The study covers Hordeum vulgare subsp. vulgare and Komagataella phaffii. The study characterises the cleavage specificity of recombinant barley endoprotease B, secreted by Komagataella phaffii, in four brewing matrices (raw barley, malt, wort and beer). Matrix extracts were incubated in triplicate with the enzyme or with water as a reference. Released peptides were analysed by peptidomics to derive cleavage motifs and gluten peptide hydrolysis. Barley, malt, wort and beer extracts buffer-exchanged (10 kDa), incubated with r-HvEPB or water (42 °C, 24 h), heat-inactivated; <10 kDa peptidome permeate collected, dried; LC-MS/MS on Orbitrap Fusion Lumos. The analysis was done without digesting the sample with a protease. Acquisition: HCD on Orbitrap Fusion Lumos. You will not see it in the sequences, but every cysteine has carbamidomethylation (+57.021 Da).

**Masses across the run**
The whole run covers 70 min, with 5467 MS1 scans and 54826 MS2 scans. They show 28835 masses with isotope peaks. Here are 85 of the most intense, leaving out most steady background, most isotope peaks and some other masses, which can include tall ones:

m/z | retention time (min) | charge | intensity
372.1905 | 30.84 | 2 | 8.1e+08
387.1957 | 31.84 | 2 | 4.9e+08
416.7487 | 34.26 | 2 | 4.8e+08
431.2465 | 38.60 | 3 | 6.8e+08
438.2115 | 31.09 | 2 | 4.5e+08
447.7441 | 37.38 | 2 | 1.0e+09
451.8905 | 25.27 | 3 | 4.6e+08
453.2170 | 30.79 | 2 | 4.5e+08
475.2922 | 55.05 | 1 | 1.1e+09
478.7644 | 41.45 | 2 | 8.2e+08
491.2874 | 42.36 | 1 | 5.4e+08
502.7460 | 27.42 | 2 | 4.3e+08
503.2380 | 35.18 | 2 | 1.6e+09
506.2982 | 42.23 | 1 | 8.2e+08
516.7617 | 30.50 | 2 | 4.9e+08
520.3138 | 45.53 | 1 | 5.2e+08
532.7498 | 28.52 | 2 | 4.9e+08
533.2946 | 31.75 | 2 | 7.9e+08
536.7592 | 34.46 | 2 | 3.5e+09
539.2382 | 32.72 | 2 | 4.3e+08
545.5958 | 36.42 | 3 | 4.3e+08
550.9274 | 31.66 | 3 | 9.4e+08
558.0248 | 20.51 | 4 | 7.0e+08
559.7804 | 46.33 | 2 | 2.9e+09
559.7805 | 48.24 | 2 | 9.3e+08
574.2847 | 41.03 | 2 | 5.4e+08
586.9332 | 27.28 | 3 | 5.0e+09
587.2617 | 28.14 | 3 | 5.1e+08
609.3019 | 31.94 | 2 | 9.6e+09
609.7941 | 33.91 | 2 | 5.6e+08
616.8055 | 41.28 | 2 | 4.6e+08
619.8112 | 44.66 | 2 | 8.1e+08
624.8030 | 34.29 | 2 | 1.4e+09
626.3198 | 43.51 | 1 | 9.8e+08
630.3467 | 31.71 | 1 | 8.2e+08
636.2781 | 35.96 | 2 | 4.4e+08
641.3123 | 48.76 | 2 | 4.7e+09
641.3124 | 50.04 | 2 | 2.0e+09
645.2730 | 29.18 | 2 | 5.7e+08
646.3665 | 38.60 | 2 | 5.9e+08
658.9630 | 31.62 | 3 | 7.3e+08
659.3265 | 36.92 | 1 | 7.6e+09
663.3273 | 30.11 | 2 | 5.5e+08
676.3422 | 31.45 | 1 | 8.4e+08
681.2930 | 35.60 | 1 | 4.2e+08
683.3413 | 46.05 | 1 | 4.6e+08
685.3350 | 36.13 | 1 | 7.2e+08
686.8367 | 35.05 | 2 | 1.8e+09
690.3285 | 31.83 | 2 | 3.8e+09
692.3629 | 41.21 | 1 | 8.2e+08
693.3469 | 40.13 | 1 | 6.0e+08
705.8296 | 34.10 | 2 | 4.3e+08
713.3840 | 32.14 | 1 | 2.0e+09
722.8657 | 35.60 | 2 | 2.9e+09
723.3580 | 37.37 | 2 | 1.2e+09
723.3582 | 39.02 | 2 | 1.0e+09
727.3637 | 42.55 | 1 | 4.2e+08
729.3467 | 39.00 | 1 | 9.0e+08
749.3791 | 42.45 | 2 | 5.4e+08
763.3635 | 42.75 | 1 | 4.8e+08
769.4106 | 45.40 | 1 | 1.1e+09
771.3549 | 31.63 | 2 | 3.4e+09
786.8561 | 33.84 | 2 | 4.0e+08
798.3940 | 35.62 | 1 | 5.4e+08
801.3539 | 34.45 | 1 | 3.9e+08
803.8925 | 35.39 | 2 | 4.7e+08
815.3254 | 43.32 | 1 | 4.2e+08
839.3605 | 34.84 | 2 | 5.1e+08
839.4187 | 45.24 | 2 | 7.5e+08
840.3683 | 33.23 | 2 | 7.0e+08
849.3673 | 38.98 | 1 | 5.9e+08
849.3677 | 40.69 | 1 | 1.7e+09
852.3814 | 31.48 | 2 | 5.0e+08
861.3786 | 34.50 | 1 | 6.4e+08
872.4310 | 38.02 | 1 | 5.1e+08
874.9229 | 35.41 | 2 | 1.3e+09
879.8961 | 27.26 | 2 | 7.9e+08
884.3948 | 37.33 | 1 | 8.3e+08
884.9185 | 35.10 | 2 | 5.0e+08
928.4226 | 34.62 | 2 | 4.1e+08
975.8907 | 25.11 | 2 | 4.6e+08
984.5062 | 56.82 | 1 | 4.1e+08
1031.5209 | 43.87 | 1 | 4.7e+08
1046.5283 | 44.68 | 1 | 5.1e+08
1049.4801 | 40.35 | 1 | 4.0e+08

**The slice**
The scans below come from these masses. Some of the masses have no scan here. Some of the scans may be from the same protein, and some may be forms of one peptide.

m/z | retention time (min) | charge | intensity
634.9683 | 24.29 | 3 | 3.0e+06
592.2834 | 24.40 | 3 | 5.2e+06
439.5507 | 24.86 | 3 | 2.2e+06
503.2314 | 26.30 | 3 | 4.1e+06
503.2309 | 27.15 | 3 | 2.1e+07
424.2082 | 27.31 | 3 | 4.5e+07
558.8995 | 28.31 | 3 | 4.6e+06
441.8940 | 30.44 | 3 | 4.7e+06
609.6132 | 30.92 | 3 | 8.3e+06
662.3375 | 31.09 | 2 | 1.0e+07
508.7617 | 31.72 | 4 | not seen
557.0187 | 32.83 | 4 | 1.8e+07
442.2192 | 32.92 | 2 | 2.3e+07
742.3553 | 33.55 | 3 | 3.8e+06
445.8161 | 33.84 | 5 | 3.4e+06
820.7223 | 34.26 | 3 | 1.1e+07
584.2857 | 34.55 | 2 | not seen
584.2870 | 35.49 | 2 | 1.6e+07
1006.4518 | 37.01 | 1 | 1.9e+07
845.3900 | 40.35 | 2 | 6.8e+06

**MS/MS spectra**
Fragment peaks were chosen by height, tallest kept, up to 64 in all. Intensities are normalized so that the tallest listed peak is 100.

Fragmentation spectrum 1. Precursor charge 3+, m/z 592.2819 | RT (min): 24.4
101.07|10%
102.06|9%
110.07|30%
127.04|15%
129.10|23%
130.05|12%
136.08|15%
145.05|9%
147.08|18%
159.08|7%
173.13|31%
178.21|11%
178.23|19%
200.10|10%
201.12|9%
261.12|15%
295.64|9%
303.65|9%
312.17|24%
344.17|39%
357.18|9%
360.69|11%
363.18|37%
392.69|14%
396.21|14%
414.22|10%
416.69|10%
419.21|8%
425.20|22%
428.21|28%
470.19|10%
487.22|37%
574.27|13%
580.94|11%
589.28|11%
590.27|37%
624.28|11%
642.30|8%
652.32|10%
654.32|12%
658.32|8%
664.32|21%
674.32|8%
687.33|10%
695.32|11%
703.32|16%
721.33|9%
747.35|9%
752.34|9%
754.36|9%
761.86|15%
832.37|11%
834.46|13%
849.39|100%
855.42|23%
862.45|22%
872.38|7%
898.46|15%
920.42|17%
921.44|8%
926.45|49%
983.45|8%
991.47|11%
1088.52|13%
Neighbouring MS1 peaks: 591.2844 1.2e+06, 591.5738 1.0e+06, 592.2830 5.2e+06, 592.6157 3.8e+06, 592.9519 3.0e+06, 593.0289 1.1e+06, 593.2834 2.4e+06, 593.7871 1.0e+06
First choice: TRQM[+15.9949]GPPAAPGAHPENQ
Confidence in the match: very strong
Peak labels: 147.08 -> y1, 261.12 -> y2, 487.22 -> y4, 624.28 -> y5, 695.32 -> y6, 752.34 -> y7, 849.39 -> y8, 425.20 -> y8^2, 920.42 -> y9, 991.47 -> y10, 1088.52 -> y11, 590.27 -> b5, 295.64 -> b5^2, 687.33 -> b6, 344.17 -> b6^2, 392.69 -> b7^2, 855.42 -> b8, 428.21 -> b8^2, 926.45 -> b9, 130.05 -> y1-NH3, 470.19 -> y4-NH3, 832.37 -> y8-NH3, 416.69 -> y8-NH3^2, 419.21 -> b8-H2O^2, 862.45 -> b9-CH4SO, 898.46 -> a9, 363.18 -> PGAH internal, 589.28 -> PGAHPE internal, 101.07 -> imm. Q, 102.06 -> imm. E, 110.07 -> imm. H

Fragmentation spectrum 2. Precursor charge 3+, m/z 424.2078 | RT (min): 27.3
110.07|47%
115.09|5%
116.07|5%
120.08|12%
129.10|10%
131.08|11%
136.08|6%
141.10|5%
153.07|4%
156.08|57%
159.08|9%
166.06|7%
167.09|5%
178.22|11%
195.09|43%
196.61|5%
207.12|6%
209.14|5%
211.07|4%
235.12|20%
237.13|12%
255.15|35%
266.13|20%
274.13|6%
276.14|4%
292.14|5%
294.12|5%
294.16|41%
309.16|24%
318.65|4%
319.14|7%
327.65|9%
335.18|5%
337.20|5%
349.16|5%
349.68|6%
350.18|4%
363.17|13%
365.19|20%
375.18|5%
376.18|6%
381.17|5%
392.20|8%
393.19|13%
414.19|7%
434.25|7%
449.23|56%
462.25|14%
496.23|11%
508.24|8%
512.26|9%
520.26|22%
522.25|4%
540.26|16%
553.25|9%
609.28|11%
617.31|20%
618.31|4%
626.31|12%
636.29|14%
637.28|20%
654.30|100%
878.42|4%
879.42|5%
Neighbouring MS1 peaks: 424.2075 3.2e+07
First choice: TGPHFNPAGHVH
Confidence in the match: very strong
Peak labels: 156.08 -> y1, 255.15 -> y2, 392.20 -> y3, 196.61 -> y3^2, 449.23 -> y4, 520.26 -> y5, 617.31 -> y6, 309.16 -> y6^2, 878.42 -> y8, 159.08 -> b2, 393.19 -> b4, 540.26 -> b5, 654.30 -> b6, 327.65 -> b6^2, 376.18 -> b7^2, 879.42 -> b9, 237.13 -> y2-H2O, 375.18 -> b4-H2O, 522.25 -> b5-H2O, 636.29 -> b6-H2O, 637.28 -> b6-NH3, 318.65 -> b6-H2O^2, 319.14 -> b6-NH3^2, 131.08 -> a2, 365.19 -> a4, 512.26 -> a5, 626.31 -> a6, 167.09 -> GH-CO internal, 195.09 -> GH internal, 207.12 -> PH-CO internal, 235.12 -> PH internal, 266.13 -> AGH internal, 292.14 -> GPH internal, 294.16 -> GHV internal, 462.25 -> PAGHV internal, 496.23 -> PHFN internal, 110.07 -> imm. H, 120.08 -> imm. F

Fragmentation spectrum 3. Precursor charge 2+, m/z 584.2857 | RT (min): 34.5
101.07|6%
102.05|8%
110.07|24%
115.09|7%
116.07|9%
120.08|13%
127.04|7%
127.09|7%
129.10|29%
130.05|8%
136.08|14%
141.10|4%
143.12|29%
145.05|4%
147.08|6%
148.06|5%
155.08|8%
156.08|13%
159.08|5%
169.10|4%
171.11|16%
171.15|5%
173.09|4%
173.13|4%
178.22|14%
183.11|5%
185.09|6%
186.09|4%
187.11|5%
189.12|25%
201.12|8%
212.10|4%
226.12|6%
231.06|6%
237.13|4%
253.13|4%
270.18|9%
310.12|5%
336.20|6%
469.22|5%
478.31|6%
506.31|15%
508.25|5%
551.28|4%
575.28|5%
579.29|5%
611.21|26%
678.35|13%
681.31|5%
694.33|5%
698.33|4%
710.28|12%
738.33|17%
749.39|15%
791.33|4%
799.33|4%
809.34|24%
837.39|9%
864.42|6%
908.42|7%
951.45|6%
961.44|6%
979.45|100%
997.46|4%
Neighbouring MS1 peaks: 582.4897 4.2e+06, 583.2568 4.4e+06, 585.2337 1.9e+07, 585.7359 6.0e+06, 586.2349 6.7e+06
First choice: AVVVHGDADDLG
Confidence in the match: very strong
Peak labels: 189.12 -> y2, 799.33 -> y8, 997.46 -> y10, 171.11 -> b2, 270.18 -> b3, 506.31 -> b5, 678.35 -> b7, 749.39 -> b8, 864.42 -> b9, 979.45 -> b10, 961.44 -> b10-H2O, 143.12 -> a2, 478.31 -> a5, 951.45 -> a10, 575.28 -> precursor-H2O^2, 231.06 -> DD internal, 237.13 -> VH internal, 310.12 -> HGD internal, 336.20 -> VVH internal, 110.07 -> imm. H

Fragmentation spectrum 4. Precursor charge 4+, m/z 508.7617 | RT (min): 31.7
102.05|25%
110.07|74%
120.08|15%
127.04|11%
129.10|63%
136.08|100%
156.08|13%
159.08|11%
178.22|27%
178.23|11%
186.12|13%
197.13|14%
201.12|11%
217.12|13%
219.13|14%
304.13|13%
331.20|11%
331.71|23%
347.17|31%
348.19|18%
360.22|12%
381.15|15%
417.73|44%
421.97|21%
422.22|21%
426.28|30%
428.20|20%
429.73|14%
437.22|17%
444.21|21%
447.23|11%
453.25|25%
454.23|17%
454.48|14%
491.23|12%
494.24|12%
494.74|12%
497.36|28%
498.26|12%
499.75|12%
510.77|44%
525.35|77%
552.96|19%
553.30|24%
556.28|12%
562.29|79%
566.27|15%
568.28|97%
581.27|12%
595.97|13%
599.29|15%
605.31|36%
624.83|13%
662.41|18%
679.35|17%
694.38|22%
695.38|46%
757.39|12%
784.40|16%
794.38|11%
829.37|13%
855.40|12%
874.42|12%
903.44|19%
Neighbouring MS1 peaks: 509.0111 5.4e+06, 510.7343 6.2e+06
First choice: RAVVVHGDADDLGKGGHELS
Confidence in the match: very strong
Peak labels: 219.13 -> y2, 784.40 -> y8, 426.28 -> b4, 525.35 -> b5, 662.41 -> b6, 331.71 -> b6^2, 360.22 -> b7^2, 417.73 -> b8^2, 453.25 -> b9^2, 510.77 -> b10^2, 568.28 -> b11^2, 624.83 -> b12^2, 562.29 -> b17^3, 605.31 -> b18^3, 201.12 -> y2-H2O, 581.27 -> y6-H2O, 497.36 -> a5, 186.12 -> GK internal, 381.15 -> HGDA internal, 102.05 -> imm. E, 110.07 -> imm. H

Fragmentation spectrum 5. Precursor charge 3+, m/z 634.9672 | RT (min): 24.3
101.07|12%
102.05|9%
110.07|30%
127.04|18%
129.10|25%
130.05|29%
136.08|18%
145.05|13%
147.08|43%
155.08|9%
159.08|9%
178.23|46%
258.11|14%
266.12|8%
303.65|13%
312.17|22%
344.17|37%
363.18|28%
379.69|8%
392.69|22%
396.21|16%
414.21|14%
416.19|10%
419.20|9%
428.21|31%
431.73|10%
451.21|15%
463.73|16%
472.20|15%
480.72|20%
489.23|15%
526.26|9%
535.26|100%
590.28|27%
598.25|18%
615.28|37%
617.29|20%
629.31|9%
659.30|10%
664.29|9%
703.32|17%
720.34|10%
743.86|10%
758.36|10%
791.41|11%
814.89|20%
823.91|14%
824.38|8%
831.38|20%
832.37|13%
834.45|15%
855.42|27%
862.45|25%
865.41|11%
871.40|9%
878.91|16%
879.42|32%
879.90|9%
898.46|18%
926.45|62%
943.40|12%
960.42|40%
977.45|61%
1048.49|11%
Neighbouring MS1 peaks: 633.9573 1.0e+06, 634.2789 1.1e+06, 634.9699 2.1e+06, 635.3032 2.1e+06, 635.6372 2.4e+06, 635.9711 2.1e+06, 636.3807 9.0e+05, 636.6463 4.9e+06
Compared with scan 1, the neutral mass is about 128.06 Da heavier. Recurring here: scan 1's b5, b6^2, b7^2, b8, b8^2, b9 and y1. Shifted by that mass, divided by the ion's charge: scan 1's y4 to 615.28 (y5 here), y8 to 977.45 (y9 here), y8^2 to 489.23 (y9^2 here), y9 to 1048.49 (y10 here).
First choice: TRQM[+15.9949]GPPAAPGAHPENQQ
Confidence in the match: strong
Peak labels: 147.08 -> y1, 615.28 -> y5, 977.45 -> y9, 489.23 -> y9^2, 1048.49 -> y10, 590.28 -> b5, 344.17 -> b6^2, 392.69 -> b7^2, 855.42 -> b8, 428.21 -> b8^2, 926.45 -> b9, 463.73 -> b9^2, 814.89 -> b16^2, 878.91 -> b17^2, 130.05 -> y1-NH3, 258.11 -> y2-NH3, 598.25 -> y5-NH3, 960.42 -> y9-NH3, 480.72 -> y9-NH3^2, 419.20 -> b8-H2O^2, 898.46 -> a9, 155.08 -> GP internal, 266.12 -> GAH internal, 363.18 -> PGAH internal, 101.07 -> imm. Q, 102.05 -> imm. E, 110.07 -> imm. H, 879.42 -> b17^2 isotope

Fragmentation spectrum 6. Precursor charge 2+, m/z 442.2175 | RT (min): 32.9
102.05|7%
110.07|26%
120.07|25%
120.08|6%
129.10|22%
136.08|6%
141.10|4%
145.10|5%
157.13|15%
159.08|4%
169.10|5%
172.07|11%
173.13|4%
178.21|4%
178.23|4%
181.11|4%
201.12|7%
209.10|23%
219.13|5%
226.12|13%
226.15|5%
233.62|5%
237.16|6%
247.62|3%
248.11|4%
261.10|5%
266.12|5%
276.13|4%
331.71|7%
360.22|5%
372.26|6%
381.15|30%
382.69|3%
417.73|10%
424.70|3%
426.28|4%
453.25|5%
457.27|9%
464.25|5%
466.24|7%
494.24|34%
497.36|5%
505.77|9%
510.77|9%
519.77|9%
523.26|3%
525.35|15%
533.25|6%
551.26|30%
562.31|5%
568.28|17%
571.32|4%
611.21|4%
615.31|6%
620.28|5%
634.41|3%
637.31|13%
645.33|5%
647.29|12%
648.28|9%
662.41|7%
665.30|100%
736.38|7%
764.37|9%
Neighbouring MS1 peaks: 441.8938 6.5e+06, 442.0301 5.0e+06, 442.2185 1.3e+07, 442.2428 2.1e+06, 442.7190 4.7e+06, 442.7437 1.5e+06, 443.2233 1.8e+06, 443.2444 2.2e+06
First choice: HAGDLGNVT
Confidence in the match: strong
Peak labels: 120.07 -> y1, 219.13 -> y2, 209.10 -> b2, 266.12 -> b3, 381.15 -> b4, 494.24 -> b5, 247.62 -> b5^2, 551.26 -> b6, 276.13 -> b6^2, 665.30 -> b7, 764.37 -> b8, 382.69 -> b8^2, 102.05 -> y1-H2O, 201.12 -> y2-H2O, 248.11 -> b3-H2O, 533.25 -> b6-H2O, 647.29 -> b7-H2O, 648.28 -> b7-NH3, 181.11 -> a2, 466.24 -> a5, 523.26 -> a6, 637.31 -> a7, 736.38 -> a8, 172.07 -> GN internal, 110.07 -> imm. H

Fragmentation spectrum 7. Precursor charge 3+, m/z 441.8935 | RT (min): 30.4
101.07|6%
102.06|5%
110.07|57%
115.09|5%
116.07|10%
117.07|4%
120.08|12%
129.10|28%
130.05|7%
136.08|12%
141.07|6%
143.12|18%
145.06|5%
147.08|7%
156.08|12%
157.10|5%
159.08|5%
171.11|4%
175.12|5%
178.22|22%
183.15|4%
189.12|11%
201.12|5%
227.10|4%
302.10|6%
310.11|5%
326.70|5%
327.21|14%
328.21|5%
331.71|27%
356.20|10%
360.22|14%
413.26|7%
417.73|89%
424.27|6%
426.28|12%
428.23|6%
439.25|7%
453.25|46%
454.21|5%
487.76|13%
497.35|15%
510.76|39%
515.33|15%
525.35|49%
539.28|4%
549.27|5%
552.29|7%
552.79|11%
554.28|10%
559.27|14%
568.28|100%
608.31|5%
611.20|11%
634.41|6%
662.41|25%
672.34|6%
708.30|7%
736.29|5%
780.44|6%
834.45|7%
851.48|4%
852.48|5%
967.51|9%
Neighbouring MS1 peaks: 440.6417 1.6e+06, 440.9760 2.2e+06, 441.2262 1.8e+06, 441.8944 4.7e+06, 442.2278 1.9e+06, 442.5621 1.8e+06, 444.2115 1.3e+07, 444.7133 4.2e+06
Relative to scan 3, the neutral mass is about 156.10 Da heavier. The peaks in common include scan 3's y2. Shifted by that mass: that scan's b2 to 327.21 (b3 here), b3 to 426.28 (b4 here), b5 to 662.41 (b6 here), b7 to 834.45 (b8 here).
First choice: RAVVVHGDADDLG
Confidence in the match: very strong
Peak labels: 189.12 -> y2, 327.21 -> b3, 426.28 -> b4, 525.35 -> b5, 662.41 -> b6, 331.71 -> b6^2, 360.22 -> b7^2, 834.45 -> b8, 417.73 -> b8^2, 453.25 -> b9^2, 510.76 -> b10^2, 568.28 -> b11^2, 171.11 -> y2-H2O, 559.27 -> b11-H2O^2, 497.35 -> a5, 634.41 -> a6, 302.10 -> DAD internal, 310.11 -> HGD internal, 110.07 -> imm. H

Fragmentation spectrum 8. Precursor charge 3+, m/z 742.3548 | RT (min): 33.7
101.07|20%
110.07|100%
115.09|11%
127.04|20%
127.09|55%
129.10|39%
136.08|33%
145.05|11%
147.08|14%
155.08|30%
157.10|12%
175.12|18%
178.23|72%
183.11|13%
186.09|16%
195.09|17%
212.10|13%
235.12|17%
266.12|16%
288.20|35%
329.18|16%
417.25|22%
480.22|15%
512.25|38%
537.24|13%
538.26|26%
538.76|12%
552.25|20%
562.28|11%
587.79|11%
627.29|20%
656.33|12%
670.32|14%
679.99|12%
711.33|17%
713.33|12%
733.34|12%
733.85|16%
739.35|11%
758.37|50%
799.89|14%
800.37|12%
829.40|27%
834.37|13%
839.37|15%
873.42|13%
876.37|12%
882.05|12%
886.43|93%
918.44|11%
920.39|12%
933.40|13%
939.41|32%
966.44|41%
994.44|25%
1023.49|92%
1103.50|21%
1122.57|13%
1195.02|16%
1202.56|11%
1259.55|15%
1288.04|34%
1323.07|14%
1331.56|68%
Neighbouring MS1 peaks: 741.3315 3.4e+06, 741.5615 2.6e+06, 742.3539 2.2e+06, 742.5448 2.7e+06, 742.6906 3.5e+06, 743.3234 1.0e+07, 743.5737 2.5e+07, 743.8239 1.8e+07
First choice: STGPHFNPAGHVHGAPEDEIR
Confidence in the match: very strong
Peak labels: 175.12 -> y1, 288.20 -> y2, 417.25 -> y3, 758.37 -> y6, 829.40 -> y7, 886.43 -> y8, 1023.49 -> y9, 512.25 -> y9^2, 1122.57 -> y10, 799.89 -> y15^2, 873.42 -> y16^2, 480.22 -> b5, 627.29 -> b6, 966.44 -> b10, 1103.50 -> b11, 552.25 -> b11^2, 1202.56 -> b12, 670.32 -> b13^2, 127.09 -> GP-CO internal, 155.08 -> GP internal, 195.09 -> GH internal, 212.10 -> NP internal, 235.12 -> PH internal, 266.12 -> AGH internal, 110.07 -> imm. H

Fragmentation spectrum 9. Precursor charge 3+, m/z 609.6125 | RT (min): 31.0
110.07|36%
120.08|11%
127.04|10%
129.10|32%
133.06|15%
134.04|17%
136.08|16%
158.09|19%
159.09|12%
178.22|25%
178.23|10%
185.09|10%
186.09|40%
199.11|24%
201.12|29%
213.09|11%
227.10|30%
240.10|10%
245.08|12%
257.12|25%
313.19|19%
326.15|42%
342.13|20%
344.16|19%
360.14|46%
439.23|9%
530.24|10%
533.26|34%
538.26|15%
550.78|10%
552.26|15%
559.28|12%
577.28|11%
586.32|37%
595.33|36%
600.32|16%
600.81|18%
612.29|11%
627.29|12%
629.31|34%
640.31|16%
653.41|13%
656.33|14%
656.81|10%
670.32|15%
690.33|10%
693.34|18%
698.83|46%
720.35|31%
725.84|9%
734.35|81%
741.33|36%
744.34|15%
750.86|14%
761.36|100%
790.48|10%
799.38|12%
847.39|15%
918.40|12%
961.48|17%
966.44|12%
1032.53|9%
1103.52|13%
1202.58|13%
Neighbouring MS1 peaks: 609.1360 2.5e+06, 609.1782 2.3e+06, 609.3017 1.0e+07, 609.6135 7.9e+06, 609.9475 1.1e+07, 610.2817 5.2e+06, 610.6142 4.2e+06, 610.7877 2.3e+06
Compared with scan 8, this peptide measures about 398.23 Da lighter. Recurring here: scan 8's b6, b10, b11, b11^2, b12 and b13^2. Shifted by that mass: that scan's y6 to 360.14 (y3 here).
First choice: STGPHFNPAGHVHGAPED
Confidence in the match: very strong
Peak labels: 134.04 -> y1, 360.14 -> y3, 918.40 -> y9, 627.29 -> b6, 741.33 -> b7, 966.44 -> b10, 1103.52 -> b11, 552.26 -> b11^2, 1202.58 -> b12, 670.32 -> b13^2, 698.83 -> b14^2, 734.35 -> b15^2, 847.39 -> b17^2, 245.08 -> y2-H2O, 342.13 -> y3-H2O, 690.33 -> b14-NH3^2, 725.84 -> b15-NH3^2, 110.07 -> imm. H, 120.08 -> imm. F

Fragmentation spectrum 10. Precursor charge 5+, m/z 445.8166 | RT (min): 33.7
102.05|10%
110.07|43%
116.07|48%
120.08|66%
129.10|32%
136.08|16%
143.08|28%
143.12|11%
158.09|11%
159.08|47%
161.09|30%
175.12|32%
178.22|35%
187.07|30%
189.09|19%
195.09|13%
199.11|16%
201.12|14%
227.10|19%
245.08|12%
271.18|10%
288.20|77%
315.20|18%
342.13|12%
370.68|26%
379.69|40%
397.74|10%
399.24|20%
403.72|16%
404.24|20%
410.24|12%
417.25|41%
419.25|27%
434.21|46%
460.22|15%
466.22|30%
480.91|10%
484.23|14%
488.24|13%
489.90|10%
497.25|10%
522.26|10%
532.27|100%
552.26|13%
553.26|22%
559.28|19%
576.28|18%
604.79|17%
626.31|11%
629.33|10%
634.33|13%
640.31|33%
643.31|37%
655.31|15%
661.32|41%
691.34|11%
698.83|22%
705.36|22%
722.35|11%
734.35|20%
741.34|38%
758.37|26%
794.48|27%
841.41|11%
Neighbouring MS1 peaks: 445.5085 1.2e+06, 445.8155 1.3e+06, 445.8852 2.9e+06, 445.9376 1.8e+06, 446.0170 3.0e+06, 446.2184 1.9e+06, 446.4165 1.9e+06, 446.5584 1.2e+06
The same neutral mass as scan 8, at another charge and at about the same time. Recurring here: scan 8's b11^2, y1, y2, y3 and y6.
First choice: STGPHFNPAGHVHGAPEDEIR
Confidence in the match: very strong
Peak labels: 175.12 -> y1, 288.20 -> y2, 417.25 -> y3, 532.27 -> y4, 661.32 -> y5, 758.37 -> y6, 379.69 -> y6^2, 189.09 -> b2, 741.34 -> b7, 552.26 -> b11^2, 698.83 -> b14^2, 466.22 -> b14^3, 734.35 -> b15^2, 489.90 -> b15^3, 522.26 -> b16^3, 158.09 -> y1-NH3, 271.18 -> y2-NH3, 399.24 -> y3-H2O, 643.31 -> y5-H2O, 370.68 -> y6-H2O^2, 161.09 -> a2, 159.08 -> TG internal, 195.09 -> GH internal, 199.11 -> PE-CO internal, 227.10 -> PE internal, 245.08 -> ED internal, 342.13 -> PED internal, 102.05 -> imm. E, 110.07 -> imm. H, 120.08 -> imm. F

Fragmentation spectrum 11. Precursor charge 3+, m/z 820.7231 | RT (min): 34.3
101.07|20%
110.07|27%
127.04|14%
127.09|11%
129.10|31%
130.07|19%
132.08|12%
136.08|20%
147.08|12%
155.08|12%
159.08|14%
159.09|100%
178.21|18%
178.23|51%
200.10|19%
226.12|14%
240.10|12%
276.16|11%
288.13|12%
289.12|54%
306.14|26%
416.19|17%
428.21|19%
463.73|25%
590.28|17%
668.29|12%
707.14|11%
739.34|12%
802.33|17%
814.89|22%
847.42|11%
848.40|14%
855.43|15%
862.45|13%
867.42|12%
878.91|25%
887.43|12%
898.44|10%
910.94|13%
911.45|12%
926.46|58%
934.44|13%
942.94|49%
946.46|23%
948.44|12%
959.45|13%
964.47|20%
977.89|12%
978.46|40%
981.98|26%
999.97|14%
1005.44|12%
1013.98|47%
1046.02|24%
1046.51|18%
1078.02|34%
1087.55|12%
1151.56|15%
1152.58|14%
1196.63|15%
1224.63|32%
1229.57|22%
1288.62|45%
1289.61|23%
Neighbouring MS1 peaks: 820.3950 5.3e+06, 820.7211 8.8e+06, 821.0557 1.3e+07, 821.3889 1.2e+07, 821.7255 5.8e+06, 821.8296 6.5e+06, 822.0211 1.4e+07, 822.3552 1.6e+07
Relative to scan 5, this peptide measures about 557.27 Da heavier. Shared peaks include that scan's b5, b8^2, b9, b9^2, b16^2 and b17^2.
First choice: TRQM[+15.9949]GPPAAPGAHPENQQAAQWT
Confidence in the match: very strong
Peak labels: 306.14 -> y2, 887.43 -> y17^2, 964.47 -> y19^2, 590.28 -> b5, 428.21 -> b8^2, 926.46 -> b9, 463.73 -> b9^2, 1151.56 -> b12, 1288.62 -> b13, 814.89 -> b16^2, 878.91 -> b17^2, 942.94 -> b18^2, 978.46 -> b19^2, 1013.98 -> b20^2, 1078.02 -> b21^2, 288.13 -> y2-H2O, 416.19 -> y3-H2O, 1224.63 -> b13-CH4SO, 934.44 -> b18-NH3^2, 127.09 -> GP-CO internal, 155.08 -> GP internal, 200.10 -> QA internal, 226.12 -> APG internal, 101.07 -> imm. Q, 110.07 -> imm. H, 159.09 -> imm. W

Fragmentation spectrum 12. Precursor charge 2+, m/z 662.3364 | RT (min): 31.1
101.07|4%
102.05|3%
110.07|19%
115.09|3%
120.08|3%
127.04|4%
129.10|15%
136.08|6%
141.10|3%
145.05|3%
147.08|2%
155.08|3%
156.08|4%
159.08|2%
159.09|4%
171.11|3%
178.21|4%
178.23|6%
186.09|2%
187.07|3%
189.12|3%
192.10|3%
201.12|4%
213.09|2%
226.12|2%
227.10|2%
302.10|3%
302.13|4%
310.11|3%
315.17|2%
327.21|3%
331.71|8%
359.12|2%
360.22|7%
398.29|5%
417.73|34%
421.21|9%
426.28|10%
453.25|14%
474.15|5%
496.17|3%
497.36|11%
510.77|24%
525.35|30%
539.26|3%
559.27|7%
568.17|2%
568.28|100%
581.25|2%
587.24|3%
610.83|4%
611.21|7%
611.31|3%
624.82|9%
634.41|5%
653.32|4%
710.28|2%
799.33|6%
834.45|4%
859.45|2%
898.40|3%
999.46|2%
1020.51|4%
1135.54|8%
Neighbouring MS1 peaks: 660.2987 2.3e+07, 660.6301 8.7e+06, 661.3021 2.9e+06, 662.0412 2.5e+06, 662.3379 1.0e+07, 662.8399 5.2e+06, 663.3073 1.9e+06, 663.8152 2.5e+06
Same neutral mass as scan 7, in a different charge state. Shared peaks include that scan's b6^2, b7^2, b8, b8^2, b9^2, b10^2, b11^2 and y2.
First choice: RAVVVHGDADDLG
Confidence in the match: very strong
Peak labels: 189.12 -> y2, 799.33 -> y8, 327.21 -> b3, 426.28 -> b4, 525.35 -> b5, 331.71 -> b6^2, 360.22 -> b7^2, 834.45 -> b8, 417.73 -> b8^2, 453.25 -> b9^2, 510.77 -> b10^2, 1135.54 -> b11, 568.28 -> b11^2, 624.82 -> b12^2, 171.11 -> y2-H2O, 587.24 -> y6-H2O, 559.27 -> b11-H2O^2, 398.29 -> a4, 497.36 -> a5, 159.08 -> DA-CO internal, 187.07 -> DA internal, 302.10 -> DAD internal, 310.11 -> HGD internal, 359.12 -> GDAD internal, 110.07 -> imm. H

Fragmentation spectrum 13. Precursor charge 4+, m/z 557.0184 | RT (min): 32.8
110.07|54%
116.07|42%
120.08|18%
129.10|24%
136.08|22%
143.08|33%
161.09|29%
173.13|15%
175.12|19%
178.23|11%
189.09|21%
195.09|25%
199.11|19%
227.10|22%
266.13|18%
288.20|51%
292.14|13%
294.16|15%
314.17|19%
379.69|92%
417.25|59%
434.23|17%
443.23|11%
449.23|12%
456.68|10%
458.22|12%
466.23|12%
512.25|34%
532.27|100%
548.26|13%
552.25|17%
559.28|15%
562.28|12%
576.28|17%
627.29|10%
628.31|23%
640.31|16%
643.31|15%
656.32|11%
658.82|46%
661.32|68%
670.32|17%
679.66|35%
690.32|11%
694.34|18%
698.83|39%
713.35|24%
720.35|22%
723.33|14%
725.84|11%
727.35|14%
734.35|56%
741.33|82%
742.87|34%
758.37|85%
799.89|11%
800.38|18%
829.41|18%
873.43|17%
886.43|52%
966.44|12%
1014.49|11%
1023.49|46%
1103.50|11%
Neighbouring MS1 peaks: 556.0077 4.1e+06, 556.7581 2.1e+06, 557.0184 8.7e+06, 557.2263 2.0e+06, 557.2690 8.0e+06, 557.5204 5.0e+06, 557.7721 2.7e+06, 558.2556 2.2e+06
The same neutral mass as scan 8, in a different charge state. Shared peaks include scan 8's y3, y6, y7, y8, y9, y9^2, y15^2 and y16^2.
First choice: STGPHFNPAGHVHGAPEDEIR
Confidence in the match: very strong
Peak labels: 175.12 -> y1, 288.20 -> y2, 417.25 -> y3, 532.27 -> y4, 661.32 -> y5, 758.37 -> y6, 379.69 -> y6^2, 829.41 -> y7, 886.43 -> y8, 1023.49 -> y9, 512.25 -> y9^2, 658.82 -> y12^2, 694.34 -> y13^2, 742.87 -> y14^2, 799.89 -> y15^2, 873.43 -> y16^2, 628.31 -> y17^3, 679.66 -> y19^3, 713.35 -> y20^3, 189.09 -> b2, 627.29 -> b6, 741.33 -> b7, 1103.50 -> b11, 552.25 -> b11^2, 670.32 -> b13^2, 698.83 -> b14^2, 466.23 -> b14^3, 734.35 -> b15^2, 643.31 -> y5-H2O, 690.32 -> b14-NH3^2, 725.84 -> b15-NH3^2, 161.09 -> a2, 195.09 -> GH internal, 199.11 -> PE-CO internal, 227.10 -> PE internal, 266.13 -> AGH internal, 292.14 -> GPH internal, 294.16 -> GHV internal, 110.07 -> imm. H, 120.08 -> imm. F

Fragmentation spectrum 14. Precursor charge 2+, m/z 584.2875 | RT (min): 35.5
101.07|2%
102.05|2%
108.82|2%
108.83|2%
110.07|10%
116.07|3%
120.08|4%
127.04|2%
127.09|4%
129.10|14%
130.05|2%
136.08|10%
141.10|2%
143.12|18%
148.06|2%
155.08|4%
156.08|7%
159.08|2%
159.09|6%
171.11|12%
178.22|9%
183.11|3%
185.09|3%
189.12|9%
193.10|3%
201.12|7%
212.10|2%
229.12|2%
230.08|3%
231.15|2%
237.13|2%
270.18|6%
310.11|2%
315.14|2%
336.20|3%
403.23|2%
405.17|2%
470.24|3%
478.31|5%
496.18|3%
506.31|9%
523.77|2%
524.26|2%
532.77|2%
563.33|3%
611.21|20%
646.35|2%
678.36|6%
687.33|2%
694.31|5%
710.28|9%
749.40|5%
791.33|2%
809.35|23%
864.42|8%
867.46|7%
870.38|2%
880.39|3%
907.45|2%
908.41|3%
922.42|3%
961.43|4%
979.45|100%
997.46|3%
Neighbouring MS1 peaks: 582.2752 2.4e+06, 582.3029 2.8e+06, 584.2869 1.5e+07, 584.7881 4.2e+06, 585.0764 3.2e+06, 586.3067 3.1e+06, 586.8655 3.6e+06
Same precursor as scan 3. The peaks in common include scan 3's b3, b5, b7, b8, b9, b10, y2 and y10.
First choice: AVVVHGDADDLG
Confidence in the match: very strong
Peak labels: 189.12 -> y2, 997.46 -> y10, 171.11 -> b2, 270.18 -> b3, 506.31 -> b5, 563.33 -> b6, 678.36 -> b7, 749.40 -> b8, 864.42 -> b9, 979.45 -> b10, 880.39 -> y9-H2O, 961.43 -> b10-H2O, 143.12 -> a2, 478.31 -> a5, 201.12 -> DL-CO internal, 229.12 -> DL internal, 237.13 -> VH internal, 310.11 -> HGD internal, 336.20 -> VVH internal, 110.07 -> imm. H

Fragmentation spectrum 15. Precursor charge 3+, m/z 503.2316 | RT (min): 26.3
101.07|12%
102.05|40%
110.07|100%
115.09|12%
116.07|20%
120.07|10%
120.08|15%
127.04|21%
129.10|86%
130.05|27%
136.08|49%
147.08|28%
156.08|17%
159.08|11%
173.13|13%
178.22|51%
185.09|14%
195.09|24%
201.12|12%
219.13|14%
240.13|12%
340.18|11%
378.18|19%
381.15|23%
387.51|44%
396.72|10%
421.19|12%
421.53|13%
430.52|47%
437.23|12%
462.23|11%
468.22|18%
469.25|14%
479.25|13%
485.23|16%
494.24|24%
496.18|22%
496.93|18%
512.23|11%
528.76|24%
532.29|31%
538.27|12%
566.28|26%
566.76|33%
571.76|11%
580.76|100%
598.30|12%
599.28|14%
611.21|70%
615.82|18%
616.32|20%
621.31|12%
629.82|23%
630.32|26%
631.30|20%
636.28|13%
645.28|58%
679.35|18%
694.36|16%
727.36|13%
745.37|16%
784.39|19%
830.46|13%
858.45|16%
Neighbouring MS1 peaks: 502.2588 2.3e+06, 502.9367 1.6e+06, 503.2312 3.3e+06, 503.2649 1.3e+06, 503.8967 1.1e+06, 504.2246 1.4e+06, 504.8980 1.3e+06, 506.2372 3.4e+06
First choice: HGDADDLGKGGHELS
Confidence in the match: very strong
Peak labels: 219.13 -> y2, 485.23 -> y4, 599.28 -> y6, 727.36 -> y7, 784.39 -> y8, 195.09 -> b2, 381.15 -> b4, 496.18 -> b5, 611.21 -> b6, 512.23 -> b11^2, 580.76 -> b12^2, 645.28 -> b13^2, 201.12 -> y2-H2O, 571.76 -> b12-H2O^2, 636.28 -> b13-H2O^2, 102.05 -> imm. E, 110.07 -> imm. H

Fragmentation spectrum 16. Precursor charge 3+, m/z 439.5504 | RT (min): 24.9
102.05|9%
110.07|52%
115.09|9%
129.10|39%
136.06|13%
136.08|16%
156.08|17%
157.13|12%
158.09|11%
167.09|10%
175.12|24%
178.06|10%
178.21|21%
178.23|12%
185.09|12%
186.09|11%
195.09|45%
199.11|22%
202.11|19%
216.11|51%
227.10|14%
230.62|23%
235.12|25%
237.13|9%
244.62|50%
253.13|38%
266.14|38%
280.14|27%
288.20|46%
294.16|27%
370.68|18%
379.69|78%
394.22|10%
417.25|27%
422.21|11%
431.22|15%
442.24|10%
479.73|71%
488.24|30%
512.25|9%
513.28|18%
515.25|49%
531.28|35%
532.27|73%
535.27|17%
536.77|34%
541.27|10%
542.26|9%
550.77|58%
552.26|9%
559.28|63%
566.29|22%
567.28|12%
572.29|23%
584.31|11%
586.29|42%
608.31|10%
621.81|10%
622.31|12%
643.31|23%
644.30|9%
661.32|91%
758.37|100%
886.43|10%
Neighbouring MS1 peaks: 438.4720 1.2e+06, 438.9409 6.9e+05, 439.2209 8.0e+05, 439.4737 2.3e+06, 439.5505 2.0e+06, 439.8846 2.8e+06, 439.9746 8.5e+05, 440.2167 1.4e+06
Relative to scan 8, the neutral mass is about 908.41 Da lighter. The peaks in common include scan 8's y1, y2, y3, y6, y8 and y9^2. Shifted by that mass, divided by the ion's charge: that scan's b11 to 195.09 (b2 here), b12 to 294.16 (b3 here), b13^2 to 216.11 (b4^2 here).
First choice: GHVHGAPEDEIR
Confidence in the match: very strong
Peak labels: 175.12 -> y1, 288.20 -> y2, 417.25 -> y3, 532.27 -> y4, 661.32 -> y5, 758.37 -> y6, 379.69 -> y6^2, 886.43 -> y8, 512.25 -> y9^2, 195.09 -> b2, 294.16 -> b3, 431.22 -> b4, 216.11 -> b4^2, 488.24 -> b5, 244.62 -> b5^2, 559.28 -> b6, 280.14 -> b6^2, 158.09 -> y1-NH3, 515.25 -> y4-NH3, 643.31 -> y5-H2O, 370.68 -> y6-H2O^2, 541.27 -> b6-H2O, 167.09 -> a2, 531.28 -> a6, 199.11 -> PE-CO internal, 227.10 -> PE internal, 237.13 -> HV internal, 102.05 -> imm. E, 110.07 -> imm. H

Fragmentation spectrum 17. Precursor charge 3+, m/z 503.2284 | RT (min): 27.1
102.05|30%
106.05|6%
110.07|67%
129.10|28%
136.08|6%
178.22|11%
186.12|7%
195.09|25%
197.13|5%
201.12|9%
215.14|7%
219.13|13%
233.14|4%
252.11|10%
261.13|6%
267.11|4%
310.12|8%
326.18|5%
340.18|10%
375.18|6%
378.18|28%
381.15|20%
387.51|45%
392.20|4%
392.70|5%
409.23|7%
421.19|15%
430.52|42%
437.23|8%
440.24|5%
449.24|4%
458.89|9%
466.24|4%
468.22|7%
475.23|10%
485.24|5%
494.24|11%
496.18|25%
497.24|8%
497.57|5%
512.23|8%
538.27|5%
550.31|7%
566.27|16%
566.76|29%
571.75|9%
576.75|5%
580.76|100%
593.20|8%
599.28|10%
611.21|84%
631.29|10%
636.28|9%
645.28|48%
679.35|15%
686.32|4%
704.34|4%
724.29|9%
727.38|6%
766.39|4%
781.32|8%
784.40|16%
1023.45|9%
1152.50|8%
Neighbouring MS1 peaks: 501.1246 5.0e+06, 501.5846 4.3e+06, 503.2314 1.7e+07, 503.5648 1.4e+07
Same precursor as scan 15. Recurring here: scan 15's b6, b11^2, b12^2, b13^2, y2, y6, y7 and y8.
First choice: HGDADDLGKGGHELS
Confidence in the match: strong
Peak labels: 106.05 -> y1, 219.13 -> y2, 599.28 -> y6, 727.38 -> y7, 784.40 -> y8, 392.70 -> y8^2, 449.24 -> y9^2, 195.09 -> b2, 310.12 -> b3, 381.15 -> b4, 496.18 -> b5, 611.21 -> b6, 724.29 -> b7, 781.32 -> b8, 1023.45 -> b11, 512.23 -> b11^2, 580.76 -> b12^2, 645.28 -> b13^2, 201.12 -> y2-H2O, 766.39 -> y8-H2O, 440.24 -> y9-H2O^2, 593.20 -> b6-H2O, 571.75 -> b12-H2O^2, 636.28 -> b13-H2O^2, 186.12 -> GK internal, 252.11 -> GGH internal, 267.11 -> HE internal, 102.05 -> imm. E, 110.07 -> imm. H

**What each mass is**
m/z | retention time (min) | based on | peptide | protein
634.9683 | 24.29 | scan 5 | TRQM[+15.9949]GPPAAPGAHPENQQ | GRAM domain-containing protein (A0A8I6XZ03)
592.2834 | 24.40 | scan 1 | TRQM[+15.9949]GPPAAPGAHPENQ | GRAM domain-containing protein (A0A8I6XZ03)
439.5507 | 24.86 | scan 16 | GHVHGAPEDEIR | Superoxide dismutase [Cu-Zn] (F2DHH7)
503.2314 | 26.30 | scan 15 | HGDADDLGKGGHELS | Superoxide dismutase [Cu-Zn] (F2DHH7)
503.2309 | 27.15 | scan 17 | HGDADDLGKGGHELS | Superoxide dismutase [Cu-Zn] (F2DHH7)
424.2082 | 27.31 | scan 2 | TGPHFNPAGHVH | Superoxide dismutase [Cu-Zn] (F2DHH7)
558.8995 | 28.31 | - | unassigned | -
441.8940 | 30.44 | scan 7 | RAVVVHGDADDLG | Superoxide dismutase [Cu-Zn] (F2DHH7)
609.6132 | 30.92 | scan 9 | STGPHFNPAGHVHGAPED | Superoxide dismutase [Cu-Zn] (F2DHH7)
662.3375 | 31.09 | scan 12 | RAVVVHGDADDLG | Superoxide dismutase [Cu-Zn] (F2DHH7)
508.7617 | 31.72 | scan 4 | RAVVVHGDADDLGKGGHELS | Superoxide dismutase [Cu-Zn] (F2DHH7)
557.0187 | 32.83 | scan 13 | STGPHFNPAGHVHGAPEDEIR | Superoxide dismutase [Cu-Zn] (F2DHH7)
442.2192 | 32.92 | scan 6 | HAGDLGNVT | Superoxide dismutase [Cu-Zn] (F2DHH7)
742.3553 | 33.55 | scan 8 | STGPHFNPAGHVHGAPEDEIR | Superoxide dismutase [Cu-Zn] (F2DHH7)
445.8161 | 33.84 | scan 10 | STGPHFNPAGHVHGAPEDEIR | Superoxide dismutase [Cu-Zn] (F2DHH7)
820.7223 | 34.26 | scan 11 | TRQM[+15.9949]GPPAAPGAHPENQQAAQWT | GRAM domain-containing protein (A0A8I6XZ03)
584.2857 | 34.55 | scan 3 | AVVVHGDADDLG | Superoxide dismutase [Cu-Zn] (F2DHH7)
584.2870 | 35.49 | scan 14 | AVVVHGDADDLG | Superoxide dismutase [Cu-Zn] (F2DHH7)
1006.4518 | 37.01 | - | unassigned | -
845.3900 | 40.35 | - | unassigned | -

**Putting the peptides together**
- Scans 1, 5 and 11: 3 peptides of GRAM domain-containing protein (LOC123453125, A0A8I6XZ03, Hordeum vulgare). These scans cover residues 117-139 of its 365 residues.
- Scans 2, 3, 4, 6, 7, 8, 9, 10, 12, 13, 14, 15, 16 and 17: 9 peptides of Superoxide dismutase [Cu-Zn] (LOC123424819, F2DHH7, Hordeum vulgare). These scans cover residues 58-87 and 114-133 of its 152 residues.